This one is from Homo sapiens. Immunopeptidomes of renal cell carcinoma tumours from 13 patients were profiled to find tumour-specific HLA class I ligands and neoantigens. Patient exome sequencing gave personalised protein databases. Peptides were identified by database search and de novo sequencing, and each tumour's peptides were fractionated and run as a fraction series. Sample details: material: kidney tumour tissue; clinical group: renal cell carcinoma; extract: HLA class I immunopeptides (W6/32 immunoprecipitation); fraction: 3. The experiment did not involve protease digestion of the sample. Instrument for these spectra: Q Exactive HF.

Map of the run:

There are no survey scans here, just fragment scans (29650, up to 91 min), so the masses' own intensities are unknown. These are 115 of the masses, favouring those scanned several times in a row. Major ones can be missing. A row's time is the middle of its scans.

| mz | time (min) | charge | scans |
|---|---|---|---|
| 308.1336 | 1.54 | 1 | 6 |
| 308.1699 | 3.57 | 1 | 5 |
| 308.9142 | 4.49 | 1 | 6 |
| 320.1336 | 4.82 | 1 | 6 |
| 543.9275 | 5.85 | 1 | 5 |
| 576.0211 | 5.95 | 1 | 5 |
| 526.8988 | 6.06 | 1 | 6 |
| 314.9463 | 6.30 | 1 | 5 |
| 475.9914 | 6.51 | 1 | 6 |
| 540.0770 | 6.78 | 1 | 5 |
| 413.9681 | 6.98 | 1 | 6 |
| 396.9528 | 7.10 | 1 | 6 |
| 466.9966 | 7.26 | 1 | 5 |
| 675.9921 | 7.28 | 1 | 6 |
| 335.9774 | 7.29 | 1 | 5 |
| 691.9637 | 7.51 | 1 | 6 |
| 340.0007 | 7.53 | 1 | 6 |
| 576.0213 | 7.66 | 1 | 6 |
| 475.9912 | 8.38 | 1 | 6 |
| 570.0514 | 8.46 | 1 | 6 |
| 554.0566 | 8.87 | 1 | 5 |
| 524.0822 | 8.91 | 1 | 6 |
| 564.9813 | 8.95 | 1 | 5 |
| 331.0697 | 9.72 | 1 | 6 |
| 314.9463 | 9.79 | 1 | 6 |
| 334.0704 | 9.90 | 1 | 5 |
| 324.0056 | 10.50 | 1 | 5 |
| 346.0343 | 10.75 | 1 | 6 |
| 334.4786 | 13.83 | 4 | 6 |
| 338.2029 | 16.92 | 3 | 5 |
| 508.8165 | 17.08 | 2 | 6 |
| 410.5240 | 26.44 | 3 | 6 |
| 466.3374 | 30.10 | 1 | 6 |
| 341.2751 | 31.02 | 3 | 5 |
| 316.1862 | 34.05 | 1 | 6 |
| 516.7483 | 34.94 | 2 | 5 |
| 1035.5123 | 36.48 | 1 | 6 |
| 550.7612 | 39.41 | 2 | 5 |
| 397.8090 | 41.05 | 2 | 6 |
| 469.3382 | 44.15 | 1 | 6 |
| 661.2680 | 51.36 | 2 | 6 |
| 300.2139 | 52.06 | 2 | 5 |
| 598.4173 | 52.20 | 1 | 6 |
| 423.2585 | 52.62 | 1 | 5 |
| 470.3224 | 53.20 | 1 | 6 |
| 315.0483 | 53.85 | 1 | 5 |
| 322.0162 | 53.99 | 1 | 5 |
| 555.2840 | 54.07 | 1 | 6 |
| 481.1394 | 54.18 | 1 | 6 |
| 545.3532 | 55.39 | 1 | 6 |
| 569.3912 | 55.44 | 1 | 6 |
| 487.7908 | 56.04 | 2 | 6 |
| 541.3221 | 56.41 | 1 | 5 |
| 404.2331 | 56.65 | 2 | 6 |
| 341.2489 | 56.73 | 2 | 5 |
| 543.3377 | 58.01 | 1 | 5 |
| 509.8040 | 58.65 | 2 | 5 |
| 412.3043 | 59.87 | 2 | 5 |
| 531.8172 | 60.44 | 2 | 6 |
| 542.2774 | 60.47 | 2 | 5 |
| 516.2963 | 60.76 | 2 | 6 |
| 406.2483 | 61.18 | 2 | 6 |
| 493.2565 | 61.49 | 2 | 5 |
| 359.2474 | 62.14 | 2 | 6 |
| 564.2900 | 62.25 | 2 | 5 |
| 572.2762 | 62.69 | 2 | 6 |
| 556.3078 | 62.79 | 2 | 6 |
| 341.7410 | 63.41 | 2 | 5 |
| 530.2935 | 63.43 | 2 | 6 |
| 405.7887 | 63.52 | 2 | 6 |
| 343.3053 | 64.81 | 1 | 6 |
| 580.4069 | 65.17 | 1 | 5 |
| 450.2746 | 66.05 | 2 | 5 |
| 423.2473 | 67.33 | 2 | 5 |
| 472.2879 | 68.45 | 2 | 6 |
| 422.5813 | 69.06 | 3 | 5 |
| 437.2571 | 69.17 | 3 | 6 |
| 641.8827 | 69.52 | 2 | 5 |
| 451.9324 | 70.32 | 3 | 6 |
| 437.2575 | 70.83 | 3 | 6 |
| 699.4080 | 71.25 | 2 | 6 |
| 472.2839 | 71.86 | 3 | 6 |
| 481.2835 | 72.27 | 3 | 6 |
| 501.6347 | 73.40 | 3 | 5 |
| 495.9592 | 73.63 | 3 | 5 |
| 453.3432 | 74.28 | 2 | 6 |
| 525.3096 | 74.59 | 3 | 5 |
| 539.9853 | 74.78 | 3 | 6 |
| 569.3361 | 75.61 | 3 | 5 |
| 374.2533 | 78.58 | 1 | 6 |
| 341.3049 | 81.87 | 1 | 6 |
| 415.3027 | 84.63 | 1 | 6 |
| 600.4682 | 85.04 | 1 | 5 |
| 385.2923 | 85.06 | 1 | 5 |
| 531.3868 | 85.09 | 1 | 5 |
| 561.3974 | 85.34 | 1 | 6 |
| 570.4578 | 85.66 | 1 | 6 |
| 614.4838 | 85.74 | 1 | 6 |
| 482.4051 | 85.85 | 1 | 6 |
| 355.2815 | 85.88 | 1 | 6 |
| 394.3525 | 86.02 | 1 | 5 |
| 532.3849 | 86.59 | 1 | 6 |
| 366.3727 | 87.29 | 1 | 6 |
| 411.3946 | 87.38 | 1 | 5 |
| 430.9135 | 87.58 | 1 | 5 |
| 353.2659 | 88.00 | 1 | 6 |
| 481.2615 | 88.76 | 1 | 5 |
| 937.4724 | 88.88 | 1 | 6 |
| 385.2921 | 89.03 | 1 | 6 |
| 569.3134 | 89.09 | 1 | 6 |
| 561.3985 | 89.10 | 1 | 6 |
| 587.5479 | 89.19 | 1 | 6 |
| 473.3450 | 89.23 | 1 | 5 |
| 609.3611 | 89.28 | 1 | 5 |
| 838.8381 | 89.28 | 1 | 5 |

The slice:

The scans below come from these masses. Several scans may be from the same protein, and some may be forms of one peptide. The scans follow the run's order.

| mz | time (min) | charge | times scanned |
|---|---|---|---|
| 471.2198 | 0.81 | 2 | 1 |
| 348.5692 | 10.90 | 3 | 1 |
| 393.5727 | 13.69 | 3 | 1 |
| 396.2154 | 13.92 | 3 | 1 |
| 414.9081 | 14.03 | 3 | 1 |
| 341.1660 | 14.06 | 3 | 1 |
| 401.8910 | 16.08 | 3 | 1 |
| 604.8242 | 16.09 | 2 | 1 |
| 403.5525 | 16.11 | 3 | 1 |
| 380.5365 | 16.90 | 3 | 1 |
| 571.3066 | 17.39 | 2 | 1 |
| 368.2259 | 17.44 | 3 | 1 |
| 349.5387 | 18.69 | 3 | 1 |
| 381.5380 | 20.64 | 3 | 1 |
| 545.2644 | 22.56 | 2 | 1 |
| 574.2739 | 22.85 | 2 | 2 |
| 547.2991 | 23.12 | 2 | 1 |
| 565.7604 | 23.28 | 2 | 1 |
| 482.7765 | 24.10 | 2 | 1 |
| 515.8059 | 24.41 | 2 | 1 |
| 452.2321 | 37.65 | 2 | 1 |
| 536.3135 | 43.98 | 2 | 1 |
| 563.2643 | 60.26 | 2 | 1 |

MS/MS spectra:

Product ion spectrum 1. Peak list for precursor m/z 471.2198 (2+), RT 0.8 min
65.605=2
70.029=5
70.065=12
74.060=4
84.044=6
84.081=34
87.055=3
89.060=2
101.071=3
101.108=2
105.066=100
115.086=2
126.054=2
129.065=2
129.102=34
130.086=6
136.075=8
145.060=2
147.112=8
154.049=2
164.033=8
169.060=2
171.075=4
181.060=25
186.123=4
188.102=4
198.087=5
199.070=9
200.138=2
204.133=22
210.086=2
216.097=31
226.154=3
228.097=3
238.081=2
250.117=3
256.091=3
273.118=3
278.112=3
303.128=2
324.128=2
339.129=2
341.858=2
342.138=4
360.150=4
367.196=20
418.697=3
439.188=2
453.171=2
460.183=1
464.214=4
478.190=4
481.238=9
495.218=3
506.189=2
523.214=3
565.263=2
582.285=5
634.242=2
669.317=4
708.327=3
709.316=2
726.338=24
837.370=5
Best match: SQGSTNYGK
P(correct): 99%
Other possibilities: none
Fragment assignments:
  74.060 imm. T
  84.044 imm. Q-17
  84.081 imm. K-17
  87.055 imm. N
  101.071 imm. Q
  101.108 imm. K
  129.102 y1-18
  130.086 y1-17
  136.075 imm. Y
  147.112 y1
  186.123 y2-18
  188.102 a2
  198.087 b2-18
  199.070 b2-17
  204.133 y2
  216.097 b2
  256.091 b3-17
  273.118 b3
  303.128 STN internal
  342.138 b4-18
  360.150 b4
  367.196 y3
  418.697 y8-18^2+
  464.214 y4-17
  481.238 y4
  565.263 y5-17
  582.285 y5
  669.317 y6
  708.327 y7-18
  709.316 y7-17
  726.338 y7
  837.370 y8-17

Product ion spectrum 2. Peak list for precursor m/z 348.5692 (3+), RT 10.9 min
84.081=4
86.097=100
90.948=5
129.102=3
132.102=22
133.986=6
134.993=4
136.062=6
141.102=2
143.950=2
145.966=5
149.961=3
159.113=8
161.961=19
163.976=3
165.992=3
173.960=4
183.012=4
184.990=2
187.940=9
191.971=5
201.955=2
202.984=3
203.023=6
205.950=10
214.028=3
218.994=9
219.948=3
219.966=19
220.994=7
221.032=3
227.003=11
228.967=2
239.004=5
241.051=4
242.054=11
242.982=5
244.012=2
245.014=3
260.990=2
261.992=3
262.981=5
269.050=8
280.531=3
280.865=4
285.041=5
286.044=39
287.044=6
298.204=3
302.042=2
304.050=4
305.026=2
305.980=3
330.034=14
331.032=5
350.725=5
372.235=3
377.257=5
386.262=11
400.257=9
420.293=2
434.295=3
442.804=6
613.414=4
Best match: RSKKLSVLI
P(correct): 95%
Other possibilities: none
Fragment assignments:
  84.081 imm. K-17
  86.097 imm. L/I
  132.102 y1
  298.204 b5-18^2+
  350.725 b6^2+
  372.235 b3
  400.257 b7^2+
  613.414 b5

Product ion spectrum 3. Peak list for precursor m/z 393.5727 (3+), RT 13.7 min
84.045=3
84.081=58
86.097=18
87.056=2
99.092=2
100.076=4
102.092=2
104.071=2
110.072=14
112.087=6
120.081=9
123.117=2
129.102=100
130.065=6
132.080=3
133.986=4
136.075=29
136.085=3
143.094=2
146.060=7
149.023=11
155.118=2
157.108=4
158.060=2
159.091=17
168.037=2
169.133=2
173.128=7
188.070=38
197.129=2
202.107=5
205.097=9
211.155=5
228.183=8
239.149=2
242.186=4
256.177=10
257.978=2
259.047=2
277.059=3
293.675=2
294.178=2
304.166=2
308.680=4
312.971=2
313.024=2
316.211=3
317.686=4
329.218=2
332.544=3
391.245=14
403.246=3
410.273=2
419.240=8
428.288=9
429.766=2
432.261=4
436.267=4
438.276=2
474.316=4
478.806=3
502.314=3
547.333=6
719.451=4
Best match: RVYKSLKVW
P(correct): 99%
Other possibilities: none
Fragment assignments:
  84.081 imm. K-17
  86.097 imm. L/I
  112.087 imm. R-17
  120.081 b2-17^2+
  136.075 imm. Y
  159.091 imm. W
  205.097 y1
  228.183 a2
  239.149 b2-17
  256.177 b2
  304.166 y2
  308.680 b5-18^2+
  317.686 b5^2+
  329.218 KSL internal
  391.245 a3
  419.240 b3
  428.288 SLKV internal
  429.766 b7-17^2+
  432.261 y3
  438.276 b7^2+
  478.806 b8-18^2+
  547.333 b4

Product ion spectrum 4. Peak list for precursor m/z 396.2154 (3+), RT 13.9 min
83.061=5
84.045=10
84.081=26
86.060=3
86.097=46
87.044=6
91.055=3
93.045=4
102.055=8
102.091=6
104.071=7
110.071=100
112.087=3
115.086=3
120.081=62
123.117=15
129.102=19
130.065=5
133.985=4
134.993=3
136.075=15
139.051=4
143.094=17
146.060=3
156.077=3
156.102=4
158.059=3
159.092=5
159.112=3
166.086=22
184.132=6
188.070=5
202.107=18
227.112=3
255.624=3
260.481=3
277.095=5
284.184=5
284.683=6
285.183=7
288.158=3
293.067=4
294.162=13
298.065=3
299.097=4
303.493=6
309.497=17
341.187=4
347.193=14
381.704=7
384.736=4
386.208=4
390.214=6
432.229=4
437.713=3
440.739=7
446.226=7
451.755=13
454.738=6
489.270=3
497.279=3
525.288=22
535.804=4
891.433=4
Best match: HSREIRELF
P(correct): 80%
Other possibilities: none
Fragment assignments:
  84.045 imm. E-18
  86.097 imm. L/I
  102.055 imm. E
  110.071 imm. H
  112.087 imm. R-17
  120.081 imm. F
  166.086 y1
  255.624 b4^2+
  381.704 b6-17^2+
  390.214 b6^2+
  446.226 b7-17^2+
  454.738 b7^2+
  525.288 y8^2+
  891.433 b7-17

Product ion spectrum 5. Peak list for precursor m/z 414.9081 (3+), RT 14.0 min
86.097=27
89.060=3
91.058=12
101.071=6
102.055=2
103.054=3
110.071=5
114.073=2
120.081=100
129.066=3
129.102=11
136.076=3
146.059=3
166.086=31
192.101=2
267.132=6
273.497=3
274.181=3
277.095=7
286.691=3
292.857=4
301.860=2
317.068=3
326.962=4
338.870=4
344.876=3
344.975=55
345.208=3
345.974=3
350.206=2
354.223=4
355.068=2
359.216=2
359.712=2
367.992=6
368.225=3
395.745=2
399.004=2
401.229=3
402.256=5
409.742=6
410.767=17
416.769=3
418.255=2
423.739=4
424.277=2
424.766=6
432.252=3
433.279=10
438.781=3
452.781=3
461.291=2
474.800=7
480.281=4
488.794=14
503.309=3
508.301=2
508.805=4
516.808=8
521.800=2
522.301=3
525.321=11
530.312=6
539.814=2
Best match: FRRKFIQTF
P(correct): 95%
Other possibilities: none
Fragment assignments:
  86.097 imm. L/I
  101.071 imm. Q
  120.081 imm. F
  166.086 y1
  267.132 y2
  359.216 b5-18^2+
  359.712 b5-17^2+
  368.225 b5^2+
  424.766 b6^2+
  480.281 b7-17^2+
  488.794 b7^2+
  530.312 b8-18^2+
  539.814 y8-17^2+

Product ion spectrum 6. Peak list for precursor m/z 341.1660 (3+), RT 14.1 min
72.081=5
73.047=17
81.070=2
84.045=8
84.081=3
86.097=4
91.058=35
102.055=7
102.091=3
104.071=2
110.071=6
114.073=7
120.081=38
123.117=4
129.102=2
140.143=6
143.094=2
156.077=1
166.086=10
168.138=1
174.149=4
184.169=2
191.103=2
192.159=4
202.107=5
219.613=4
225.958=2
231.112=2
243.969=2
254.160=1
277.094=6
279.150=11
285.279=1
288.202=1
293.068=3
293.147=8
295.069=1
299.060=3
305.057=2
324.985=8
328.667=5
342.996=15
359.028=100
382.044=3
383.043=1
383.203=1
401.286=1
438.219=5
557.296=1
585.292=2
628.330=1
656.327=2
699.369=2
Best match: RSHGFAAEF
P(correct): 95%
Other possibilities: none
Fragment assignments:
  84.045 imm. E-18
  102.055 imm. E
  110.071 imm. H
  120.081 imm. F
  166.086 y1
  191.103 b3^2+
  219.613 b4^2+
  293.147 b5^2+
  328.667 b6^2+
  438.219 b4
  557.296 a5
  585.292 b5
  628.330 a6
  656.327 b6

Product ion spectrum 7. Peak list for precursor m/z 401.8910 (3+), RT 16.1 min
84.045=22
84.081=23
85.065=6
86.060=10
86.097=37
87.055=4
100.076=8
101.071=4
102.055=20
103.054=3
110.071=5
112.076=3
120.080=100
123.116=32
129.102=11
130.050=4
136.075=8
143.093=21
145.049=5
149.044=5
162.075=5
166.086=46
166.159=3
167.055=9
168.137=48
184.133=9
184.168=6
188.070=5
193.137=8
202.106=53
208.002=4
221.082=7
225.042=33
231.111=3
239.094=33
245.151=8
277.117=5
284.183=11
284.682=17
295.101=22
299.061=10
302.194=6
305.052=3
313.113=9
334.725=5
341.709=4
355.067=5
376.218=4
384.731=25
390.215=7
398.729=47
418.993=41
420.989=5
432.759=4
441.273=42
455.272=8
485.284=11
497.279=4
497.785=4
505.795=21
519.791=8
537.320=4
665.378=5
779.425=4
Best match: RQRLQNLEF
P(correct): 99%
Other possibilities: none
Fragment assignments:
  84.045 imm. E-18
  86.097 imm. L/I
  87.055 imm. N
  101.071 imm. Q
  102.055 imm. E
  120.080 imm. F
  166.086 y1
  277.117 y2-18
  341.709 b5^2+
  390.215 b6-17^2+
  398.729 b6^2+
  441.273 b3
  455.272 b7^2+
  519.791 b8^2+
  537.320 b4-17
  665.378 b5-17
  779.425 b6-17

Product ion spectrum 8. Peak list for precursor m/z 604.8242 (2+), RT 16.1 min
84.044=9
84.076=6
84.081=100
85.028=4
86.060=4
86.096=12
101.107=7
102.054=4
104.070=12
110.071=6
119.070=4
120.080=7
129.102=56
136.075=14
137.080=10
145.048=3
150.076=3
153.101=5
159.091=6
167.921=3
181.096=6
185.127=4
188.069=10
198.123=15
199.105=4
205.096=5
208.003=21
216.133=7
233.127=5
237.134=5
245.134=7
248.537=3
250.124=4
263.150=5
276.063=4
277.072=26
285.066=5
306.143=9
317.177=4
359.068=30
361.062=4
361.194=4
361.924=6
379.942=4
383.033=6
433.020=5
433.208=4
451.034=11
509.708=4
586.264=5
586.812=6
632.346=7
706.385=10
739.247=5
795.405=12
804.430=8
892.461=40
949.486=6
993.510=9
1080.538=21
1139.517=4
Best match: KSTPYTAVRW
P(correct): 99%
Other possibilities: none
Fragment assignments:
  84.081 imm. K-17
  101.107 a1
  136.075 imm. Y
  159.091 imm. W
  198.123 b2-18
  199.105 b2-17
  205.096 y1
  216.133 b2
  317.177 b3
  361.194 y2
  632.346 y5
  795.405 y6
  892.461 y7
  993.510 y8
  1080.538 y9

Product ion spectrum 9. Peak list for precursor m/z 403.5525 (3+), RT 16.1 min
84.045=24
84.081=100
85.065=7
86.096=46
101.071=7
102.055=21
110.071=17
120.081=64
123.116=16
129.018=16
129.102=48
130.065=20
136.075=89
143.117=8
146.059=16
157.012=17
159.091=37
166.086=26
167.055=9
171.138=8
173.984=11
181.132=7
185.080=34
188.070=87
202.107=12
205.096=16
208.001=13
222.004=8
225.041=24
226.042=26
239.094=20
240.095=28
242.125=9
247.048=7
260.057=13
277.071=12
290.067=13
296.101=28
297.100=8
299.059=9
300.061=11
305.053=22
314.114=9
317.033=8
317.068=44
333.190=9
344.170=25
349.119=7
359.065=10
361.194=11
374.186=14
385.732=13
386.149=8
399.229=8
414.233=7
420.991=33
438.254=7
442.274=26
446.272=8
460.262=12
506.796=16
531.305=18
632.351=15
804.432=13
Same neutral mass as scan 8, at another charge and at about the same time. Recurring here: that scan's y1, y2 and y5.
Best match: KSTPYTAVRW
P(correct): 99%
Other possibilities: none
Fragment assignments:
  84.081 imm. K-17
  136.075 imm. Y
  159.091 imm. W
  205.096 y1
  344.170 y2-17
  361.194 y2
  414.233 b4
  460.262 y3
  531.305 y4
  632.351 y5

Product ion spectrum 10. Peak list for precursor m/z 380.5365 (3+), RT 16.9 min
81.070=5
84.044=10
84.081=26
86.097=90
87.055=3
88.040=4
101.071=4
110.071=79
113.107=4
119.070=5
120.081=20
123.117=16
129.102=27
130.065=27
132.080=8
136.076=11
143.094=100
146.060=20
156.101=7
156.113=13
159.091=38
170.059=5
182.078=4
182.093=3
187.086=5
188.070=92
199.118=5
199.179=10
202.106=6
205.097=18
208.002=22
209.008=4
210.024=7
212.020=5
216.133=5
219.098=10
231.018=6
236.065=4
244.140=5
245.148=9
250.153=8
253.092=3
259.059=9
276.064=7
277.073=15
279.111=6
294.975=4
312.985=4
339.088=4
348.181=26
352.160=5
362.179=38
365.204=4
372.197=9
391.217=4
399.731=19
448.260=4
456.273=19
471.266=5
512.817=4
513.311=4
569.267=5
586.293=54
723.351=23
Best match: RSQVDHVIW
P(correct): 99%
Other possibilities: none
Fragment assignments:
  84.044 imm. Q-17
  86.097 imm. L/I
  88.040 imm. D
  101.071 imm. Q
  110.071 imm. H
  159.091 imm. W
  187.086 y1-18
  205.097 y1
  244.140 b2
  352.160 VDH internal
  362.179 b6^2+
  372.197 b3
  471.266 b4
  569.267 b5-17
  586.293 b5
  723.351 b6

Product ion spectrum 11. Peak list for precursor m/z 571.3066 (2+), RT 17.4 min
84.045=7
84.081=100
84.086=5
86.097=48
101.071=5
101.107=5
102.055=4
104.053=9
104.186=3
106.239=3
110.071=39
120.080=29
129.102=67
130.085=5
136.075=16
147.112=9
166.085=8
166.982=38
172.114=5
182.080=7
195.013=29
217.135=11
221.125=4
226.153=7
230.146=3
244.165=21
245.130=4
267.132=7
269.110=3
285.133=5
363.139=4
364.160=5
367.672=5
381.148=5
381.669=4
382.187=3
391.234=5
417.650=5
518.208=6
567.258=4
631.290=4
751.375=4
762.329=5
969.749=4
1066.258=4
Best match: KTMNIYFPK
P(correct): 98%
Other possibilities: none
Fragment assignments:
  84.081 imm. K-17
  86.097 imm. L/I
  101.107 a1
  104.053 imm. M
  120.080 imm. F
  129.102 y1-18
  130.085 y1-17
  136.075 imm. Y
  147.112 y1
  226.153 y2-18
  230.146 b2
  244.165 y2
  391.234 y3
  751.375 b6

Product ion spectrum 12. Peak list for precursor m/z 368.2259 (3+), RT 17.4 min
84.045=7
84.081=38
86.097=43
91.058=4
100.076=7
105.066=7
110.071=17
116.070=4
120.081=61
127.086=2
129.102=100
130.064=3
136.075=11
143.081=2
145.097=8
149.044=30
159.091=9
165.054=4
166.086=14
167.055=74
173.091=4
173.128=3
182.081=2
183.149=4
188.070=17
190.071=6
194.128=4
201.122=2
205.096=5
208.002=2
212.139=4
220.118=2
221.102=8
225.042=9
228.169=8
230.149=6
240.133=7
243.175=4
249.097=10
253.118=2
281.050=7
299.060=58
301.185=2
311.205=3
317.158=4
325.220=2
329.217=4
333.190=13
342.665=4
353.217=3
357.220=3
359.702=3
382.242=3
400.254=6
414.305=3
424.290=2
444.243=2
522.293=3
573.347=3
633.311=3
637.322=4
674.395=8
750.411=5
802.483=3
Best match: ATKVLGTVKW
P(correct): 90%
Other possibilities: none
Fragment assignments:
  84.081 imm. K-17
  86.097 imm. L/I
  145.097 a2
  159.091 imm. W
  173.091 b2
  205.096 y1
  301.185 b3
  333.190 y2
  382.242 b4-18
  400.254 b4
  802.483 y7

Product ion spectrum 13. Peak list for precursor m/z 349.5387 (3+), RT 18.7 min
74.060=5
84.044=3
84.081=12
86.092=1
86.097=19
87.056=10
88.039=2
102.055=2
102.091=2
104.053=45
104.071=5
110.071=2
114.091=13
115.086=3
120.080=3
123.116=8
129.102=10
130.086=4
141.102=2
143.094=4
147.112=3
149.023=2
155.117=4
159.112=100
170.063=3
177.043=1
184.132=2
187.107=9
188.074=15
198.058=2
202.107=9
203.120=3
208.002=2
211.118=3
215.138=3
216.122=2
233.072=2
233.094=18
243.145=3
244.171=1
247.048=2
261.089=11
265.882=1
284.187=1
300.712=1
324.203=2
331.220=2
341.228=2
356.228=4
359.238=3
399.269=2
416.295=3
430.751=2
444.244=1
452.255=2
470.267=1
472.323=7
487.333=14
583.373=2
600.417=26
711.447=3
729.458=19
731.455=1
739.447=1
Best match: SVMELARLK
P(correct): 99%
Other possibilities: none
Fragment assignments:
  74.060 y1^2+
  84.044 imm. E-18
  84.081 imm. K-17
  86.097 imm. L/I
  102.055 imm. E
  104.053 imm. M
  129.102 y1-18
  130.086 y1-17
  147.112 y1
  159.112 a2
  187.107 b2
  233.094 ME-28 internal
  244.171 y4^2+
  261.089 ME internal
  300.712 y5^2+
  341.228 LAR internal
  356.228 y6-18^2+
  399.269 y3-17
  416.295 y3
  430.751 y7^2+
  470.267 ELAR internal
  487.333 y4
  600.417 y5
  711.447 y6-18
  729.458 y6

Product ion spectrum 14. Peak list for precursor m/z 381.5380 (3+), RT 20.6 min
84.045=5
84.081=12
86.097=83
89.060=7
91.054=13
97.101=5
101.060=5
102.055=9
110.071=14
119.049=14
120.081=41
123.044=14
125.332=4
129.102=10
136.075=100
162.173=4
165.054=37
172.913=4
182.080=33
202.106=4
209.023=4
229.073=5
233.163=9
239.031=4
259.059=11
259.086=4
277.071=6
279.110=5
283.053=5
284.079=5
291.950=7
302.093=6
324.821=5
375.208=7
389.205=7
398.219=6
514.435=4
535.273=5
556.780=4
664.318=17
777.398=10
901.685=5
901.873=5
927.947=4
Best match: FIHHELLAY
P(correct): 98%
Other possibilities: none
Fragment assignments:
  84.045 imm. E-18
  86.097 imm. L/I
  102.055 imm. E
  110.071 imm. H
  120.081 imm. F
  136.075 imm. Y
  182.080 y1
  233.163 a2
  389.205 b6^2+
  398.219 b3
  535.273 b4
  664.318 b5
  777.398 b6

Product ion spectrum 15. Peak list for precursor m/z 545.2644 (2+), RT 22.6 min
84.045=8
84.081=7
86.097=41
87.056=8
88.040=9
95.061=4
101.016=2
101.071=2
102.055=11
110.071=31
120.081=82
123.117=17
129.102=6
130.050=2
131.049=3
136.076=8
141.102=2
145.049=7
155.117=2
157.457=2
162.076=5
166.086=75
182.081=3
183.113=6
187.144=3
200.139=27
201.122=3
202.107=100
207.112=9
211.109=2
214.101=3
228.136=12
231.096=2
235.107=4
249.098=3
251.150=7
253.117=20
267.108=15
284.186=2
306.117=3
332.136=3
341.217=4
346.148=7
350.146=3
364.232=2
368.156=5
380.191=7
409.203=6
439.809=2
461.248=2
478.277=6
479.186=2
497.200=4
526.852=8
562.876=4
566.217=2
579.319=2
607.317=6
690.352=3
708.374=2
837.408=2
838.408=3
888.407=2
Best match: NLIHETESF
P(correct): 99%
Other possibilities: none
Fragment assignments:
  84.045 imm. E-18
  86.097 imm. L/I
  87.056 a1
  102.055 imm. E
  110.071 imm. H
  120.081 imm. F
  166.086 y1
  200.139 a2
  211.109 b2-17
  228.136 b2
  231.096 ET internal
  235.107 y2-18
  249.098 HE-18 internal
  251.150 IH internal
  253.117 y2
  267.108 HE internal
  341.217 b3
  350.146 HET-18 internal
  364.232 LIH internal
  368.156 HET internal
  380.191 IHE internal
  461.248 b4-17
  478.277 b4
  497.200 HETE internal
  607.317 b5
  690.352 b6-18
  708.374 b6
  837.408 b7

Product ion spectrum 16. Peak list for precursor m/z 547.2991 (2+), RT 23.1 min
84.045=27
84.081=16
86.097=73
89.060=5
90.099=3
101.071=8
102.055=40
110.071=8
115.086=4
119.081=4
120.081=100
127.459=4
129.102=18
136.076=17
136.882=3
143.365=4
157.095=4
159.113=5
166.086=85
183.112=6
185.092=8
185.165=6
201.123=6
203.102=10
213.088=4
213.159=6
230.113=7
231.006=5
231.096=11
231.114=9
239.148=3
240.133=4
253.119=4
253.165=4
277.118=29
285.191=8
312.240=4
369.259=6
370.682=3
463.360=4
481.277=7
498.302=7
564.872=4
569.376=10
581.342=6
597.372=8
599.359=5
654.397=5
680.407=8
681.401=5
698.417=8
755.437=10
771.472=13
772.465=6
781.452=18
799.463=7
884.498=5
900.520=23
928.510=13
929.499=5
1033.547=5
Best match: VLREVTTEF
P(correct): 98%
Other possibilities: none
Fragment assignments:
  84.045 imm. E-18
  86.097 imm. L/I
  102.055 imm. E
  120.081 imm. F
  166.086 y1
  183.112 VT-18 internal
  185.092 TT-18 internal
  185.165 a2
  201.123 VT internal
  203.102 TT internal
  213.088 TE-18 internal
  213.159 b2
  231.096 TE internal
  277.118 y2-18
  369.259 b3
  481.277 b4-17
  498.302 b4
  569.376 a5
  597.372 b5
  680.407 b6-18
  698.417 b6
  771.472 a7
  781.452 b7-18
  799.463 b7
  928.510 b8

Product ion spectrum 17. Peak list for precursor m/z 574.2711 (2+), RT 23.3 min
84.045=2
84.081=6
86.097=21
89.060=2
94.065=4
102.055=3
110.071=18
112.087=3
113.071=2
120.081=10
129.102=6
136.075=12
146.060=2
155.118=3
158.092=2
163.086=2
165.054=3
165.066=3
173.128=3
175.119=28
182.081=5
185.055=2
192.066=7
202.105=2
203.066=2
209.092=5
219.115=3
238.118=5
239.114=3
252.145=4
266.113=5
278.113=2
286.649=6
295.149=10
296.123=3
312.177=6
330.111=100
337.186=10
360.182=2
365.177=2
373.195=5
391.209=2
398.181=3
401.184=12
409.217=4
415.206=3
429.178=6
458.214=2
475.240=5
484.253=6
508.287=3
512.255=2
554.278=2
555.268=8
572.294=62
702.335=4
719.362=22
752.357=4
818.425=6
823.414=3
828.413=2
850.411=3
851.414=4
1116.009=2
Best match: (pyro)-QAM(ox)VFPYHR
P(correct): 99%
Other possibilities: none
Fragment assignments:
  84.045 a1
  110.071 imm. H
  112.087 imm. R-17
  120.081 imm. F
  136.075 imm. Y
  158.092 y1-17
  165.066 b2-18
  175.119 y1
  266.113 b3-64
  286.649 y4^2+
  295.149 y2-17
  312.177 y2
  330.111 b3
  360.182 y5^2+
  398.181 PYH internal
  401.184 a4
  429.178 b4
  458.214 y3-17
  475.240 y3
  554.278 y4-18
  555.268 y4-17
  572.294 y4
  702.335 y5-17
  719.362 y5
  818.425 y6

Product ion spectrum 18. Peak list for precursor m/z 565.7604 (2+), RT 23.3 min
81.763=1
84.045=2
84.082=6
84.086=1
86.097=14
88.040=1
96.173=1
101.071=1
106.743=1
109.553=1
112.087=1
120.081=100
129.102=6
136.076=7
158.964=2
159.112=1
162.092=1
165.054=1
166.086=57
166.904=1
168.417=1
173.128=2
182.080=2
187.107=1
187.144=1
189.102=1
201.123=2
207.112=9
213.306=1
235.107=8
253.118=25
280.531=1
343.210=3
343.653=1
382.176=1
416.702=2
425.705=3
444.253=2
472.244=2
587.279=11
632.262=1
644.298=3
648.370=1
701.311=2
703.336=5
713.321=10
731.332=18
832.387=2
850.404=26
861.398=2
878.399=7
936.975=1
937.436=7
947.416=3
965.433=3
Best match: VSREDGSFSF
P(correct): 99%
Other possibilities: none
Fragment assignments:
  84.045 imm. E-18
  88.040 imm. D
  112.087 imm. R-17
  120.081 imm. F
  159.112 a2
  166.086 y1
  187.107 b2
  235.107 y2-18
  253.118 y2
  343.210 b3
  382.176 y3-18
  587.279 b5
  644.298 b6
  703.336 a7
  713.321 b7-18
  731.332 b7
  850.404 a8
  878.399 b8
  937.436 a9
  947.416 b9-18
  965.433 b9

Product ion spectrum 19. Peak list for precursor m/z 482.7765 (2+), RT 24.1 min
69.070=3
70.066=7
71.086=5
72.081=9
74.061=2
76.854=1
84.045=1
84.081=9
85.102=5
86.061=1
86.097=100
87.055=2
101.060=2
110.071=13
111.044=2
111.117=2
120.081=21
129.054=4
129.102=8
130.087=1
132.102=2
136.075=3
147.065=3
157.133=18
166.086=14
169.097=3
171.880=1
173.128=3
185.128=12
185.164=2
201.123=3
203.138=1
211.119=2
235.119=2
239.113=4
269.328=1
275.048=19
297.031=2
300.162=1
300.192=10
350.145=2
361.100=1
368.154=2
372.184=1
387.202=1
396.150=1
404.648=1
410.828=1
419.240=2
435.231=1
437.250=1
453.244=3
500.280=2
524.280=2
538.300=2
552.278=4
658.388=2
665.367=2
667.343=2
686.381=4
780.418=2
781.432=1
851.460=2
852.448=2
Best match: LALETHPAL
P(correct): 99%
Other possibilities: none
Fragment assignments:
  70.066 imm. P
  74.061 imm. T
  84.045 imm. E-18
  86.097 imm. L/I
  110.071 imm. H
  132.102 y1
  157.133 a2
  169.097 PA internal
  185.128 b2
  203.138 y2
  211.119 TH-28 internal
  235.119 HP internal
  239.113 TH internal
  300.192 y3
  350.145 ETH-18 internal
  368.154 ETH internal
  419.240 y4-18
  437.250 y4
  538.300 y5
  665.367 b6
  667.343 y6
  780.418 y7
  851.460 y8

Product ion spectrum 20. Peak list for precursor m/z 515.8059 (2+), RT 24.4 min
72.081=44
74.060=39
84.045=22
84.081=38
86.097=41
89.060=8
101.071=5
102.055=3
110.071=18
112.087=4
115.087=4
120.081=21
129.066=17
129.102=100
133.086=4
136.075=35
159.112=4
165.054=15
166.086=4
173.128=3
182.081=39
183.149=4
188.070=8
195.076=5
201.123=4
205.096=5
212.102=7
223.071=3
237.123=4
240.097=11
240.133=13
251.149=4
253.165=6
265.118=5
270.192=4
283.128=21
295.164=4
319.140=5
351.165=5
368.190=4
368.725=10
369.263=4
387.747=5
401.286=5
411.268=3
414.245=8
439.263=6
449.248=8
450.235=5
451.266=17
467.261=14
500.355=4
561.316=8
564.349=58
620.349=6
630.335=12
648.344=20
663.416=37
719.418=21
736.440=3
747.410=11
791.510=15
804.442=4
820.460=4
Best match: (pyro)-QQKVLRLY
P(correct): 99%
Other possibilities: none
Fragment assignments:
  72.081 imm. V
  84.045 a1
  84.081 imm. K-17
  86.097 imm. L/I
  101.071 imm. Q
  112.087 imm. R-17
  136.075 imm. Y
  182.081 y1
  212.102 a2
  223.071 b2-17
  240.097 b2
  270.192 LR internal
  295.164 y2
  351.165 b3-17
  368.190 b3
  368.725 b6^2+
  387.747 y6-17^2+
  439.263 a4
  449.248 b4-18
  450.235 b4-17
  451.266 y3
  467.261 b4
  564.349 y4
  663.416 y5
  719.418 b6-17
  736.440 b6
  791.510 y6

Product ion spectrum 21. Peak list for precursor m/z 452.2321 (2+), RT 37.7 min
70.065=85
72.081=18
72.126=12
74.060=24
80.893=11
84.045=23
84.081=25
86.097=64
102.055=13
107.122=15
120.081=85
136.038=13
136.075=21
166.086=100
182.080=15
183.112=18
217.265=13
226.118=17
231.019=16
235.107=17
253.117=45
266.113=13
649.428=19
Best match: unknown

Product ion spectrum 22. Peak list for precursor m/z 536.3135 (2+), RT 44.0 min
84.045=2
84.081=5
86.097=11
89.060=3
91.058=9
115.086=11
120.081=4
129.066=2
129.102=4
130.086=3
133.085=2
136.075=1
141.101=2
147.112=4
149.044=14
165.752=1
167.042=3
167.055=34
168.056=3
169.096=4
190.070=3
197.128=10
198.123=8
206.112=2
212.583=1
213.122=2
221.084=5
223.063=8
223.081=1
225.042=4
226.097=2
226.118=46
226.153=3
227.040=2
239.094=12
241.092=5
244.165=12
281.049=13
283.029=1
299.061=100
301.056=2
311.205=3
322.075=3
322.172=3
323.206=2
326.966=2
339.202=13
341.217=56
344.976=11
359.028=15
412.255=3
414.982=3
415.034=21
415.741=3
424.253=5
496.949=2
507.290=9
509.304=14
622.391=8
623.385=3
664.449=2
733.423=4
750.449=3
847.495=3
Best match: (pyro)-QIPQLPAPPK
P(correct): 99%
Other possibilities: none
Fragment assignments:
  84.045 a1
  84.081 imm. K-17
  86.097 imm. L/I
  129.102 y1-18
  130.086 y1-17
  147.112 y1
  197.128 a2
  226.153 y2-18
  244.165 y2
  322.172 b3
  323.206 y3-18
  339.202 IPQ internal
  341.217 y3
  412.255 y4
  415.741 y8-17^2+
  424.253 y8^2+
  507.290 PQLPA internal
  509.304 y5
  622.391 y6
  733.423 y7-17
  750.449 y7
  847.495 y8

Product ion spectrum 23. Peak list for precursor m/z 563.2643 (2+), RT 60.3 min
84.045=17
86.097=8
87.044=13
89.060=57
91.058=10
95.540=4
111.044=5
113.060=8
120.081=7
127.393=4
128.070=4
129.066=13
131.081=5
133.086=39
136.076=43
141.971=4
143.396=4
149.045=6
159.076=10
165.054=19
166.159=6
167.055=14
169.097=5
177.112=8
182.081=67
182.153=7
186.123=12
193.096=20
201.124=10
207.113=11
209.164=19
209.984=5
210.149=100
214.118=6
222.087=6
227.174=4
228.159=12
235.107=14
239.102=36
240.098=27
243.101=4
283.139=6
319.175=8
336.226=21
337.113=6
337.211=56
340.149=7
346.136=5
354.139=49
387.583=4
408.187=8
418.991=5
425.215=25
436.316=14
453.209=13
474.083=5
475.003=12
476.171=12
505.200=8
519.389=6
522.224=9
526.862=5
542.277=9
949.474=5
Best match: (pyro)-QQNVSFVTGY
P(correct): 99%
Other possibilities: none
Fragment assignments:
  84.045 a1
  120.081 imm. F
  136.076 imm. Y
  182.081 y1
  222.087 b2-18
  239.102 y2
  240.098 b2
  337.113 b3-17
  340.149 y3
  354.139 b3
  425.215 a4
  453.209 b4

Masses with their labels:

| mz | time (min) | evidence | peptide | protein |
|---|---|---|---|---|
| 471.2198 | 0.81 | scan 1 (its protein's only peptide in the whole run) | SQGSTNYGK | HNRNPAB (rests on one peptide) |
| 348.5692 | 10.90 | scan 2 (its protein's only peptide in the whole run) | RSKKLSVLI | SMC4 (rests on one peptide) |
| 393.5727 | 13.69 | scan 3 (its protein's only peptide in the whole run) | RVYKSLKVW | XAB2 (rests on one peptide) |
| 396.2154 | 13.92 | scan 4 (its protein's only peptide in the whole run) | HSREIRELF (uncertain) | RBM19, if the peptide is right (rests on one peptide) |
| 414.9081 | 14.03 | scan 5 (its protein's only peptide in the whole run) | FRRKFIQTF | PRKDC (rests on one peptide) |
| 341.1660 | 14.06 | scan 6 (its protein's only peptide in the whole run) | RSHGFAAEF | ADAR (rests on one peptide) |
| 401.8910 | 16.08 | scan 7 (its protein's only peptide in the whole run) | RQRLQNLEF | PPL (rests on one peptide) |
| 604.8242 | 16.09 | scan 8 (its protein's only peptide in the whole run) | KSTPYTAVRW | RER1 (rests on one peptide) |
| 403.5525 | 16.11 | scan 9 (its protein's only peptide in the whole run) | KSTPYTAVRW | RER1 (rests on one peptide) |
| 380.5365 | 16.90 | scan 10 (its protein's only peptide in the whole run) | RSQVDHVIW | AHCYL1 (or a close relative) (rests on one peptide) |
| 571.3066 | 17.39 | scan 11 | KTMNIYFPK | PLAA |
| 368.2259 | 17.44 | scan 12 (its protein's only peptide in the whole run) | ATKVLGTVKW | YBX1 (or a close relative) (rests on one peptide) |
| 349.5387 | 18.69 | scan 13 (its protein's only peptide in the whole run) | SVMELARLK | CNPPD1 (rests on one peptide) |
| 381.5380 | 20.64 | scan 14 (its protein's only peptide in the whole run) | FIHHELLAY | DNM2 (rests on one peptide) |
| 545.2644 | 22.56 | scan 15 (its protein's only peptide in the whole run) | NLIHETESF | IFFO2 (rests on one peptide) |
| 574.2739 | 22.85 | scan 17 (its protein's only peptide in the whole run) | (pyro)-QAM(ox)VFPYHR | NOTCH3 (rests on one peptide) |
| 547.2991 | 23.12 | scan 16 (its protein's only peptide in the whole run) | VLREVTTEF | FLNC (rests on one peptide) |
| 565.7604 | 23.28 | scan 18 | VSREDGSFSF | NOMO1 (or a close relative) |
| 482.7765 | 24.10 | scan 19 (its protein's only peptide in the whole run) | LALETHPAL | ID4 (rests on one peptide) |
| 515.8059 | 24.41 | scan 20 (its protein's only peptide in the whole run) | (pyro)-QQKVLRLY | NDUFB9 (rests on one peptide) |
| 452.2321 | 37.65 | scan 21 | unknown | - |
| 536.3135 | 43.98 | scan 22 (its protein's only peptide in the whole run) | (pyro)-QIPQLPAPPK | MICOS13 (rests on one peptide) |
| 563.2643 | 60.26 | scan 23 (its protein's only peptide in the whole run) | (pyro)-QQNVSFVTGY | SLC15A4 (rests on one peptide) |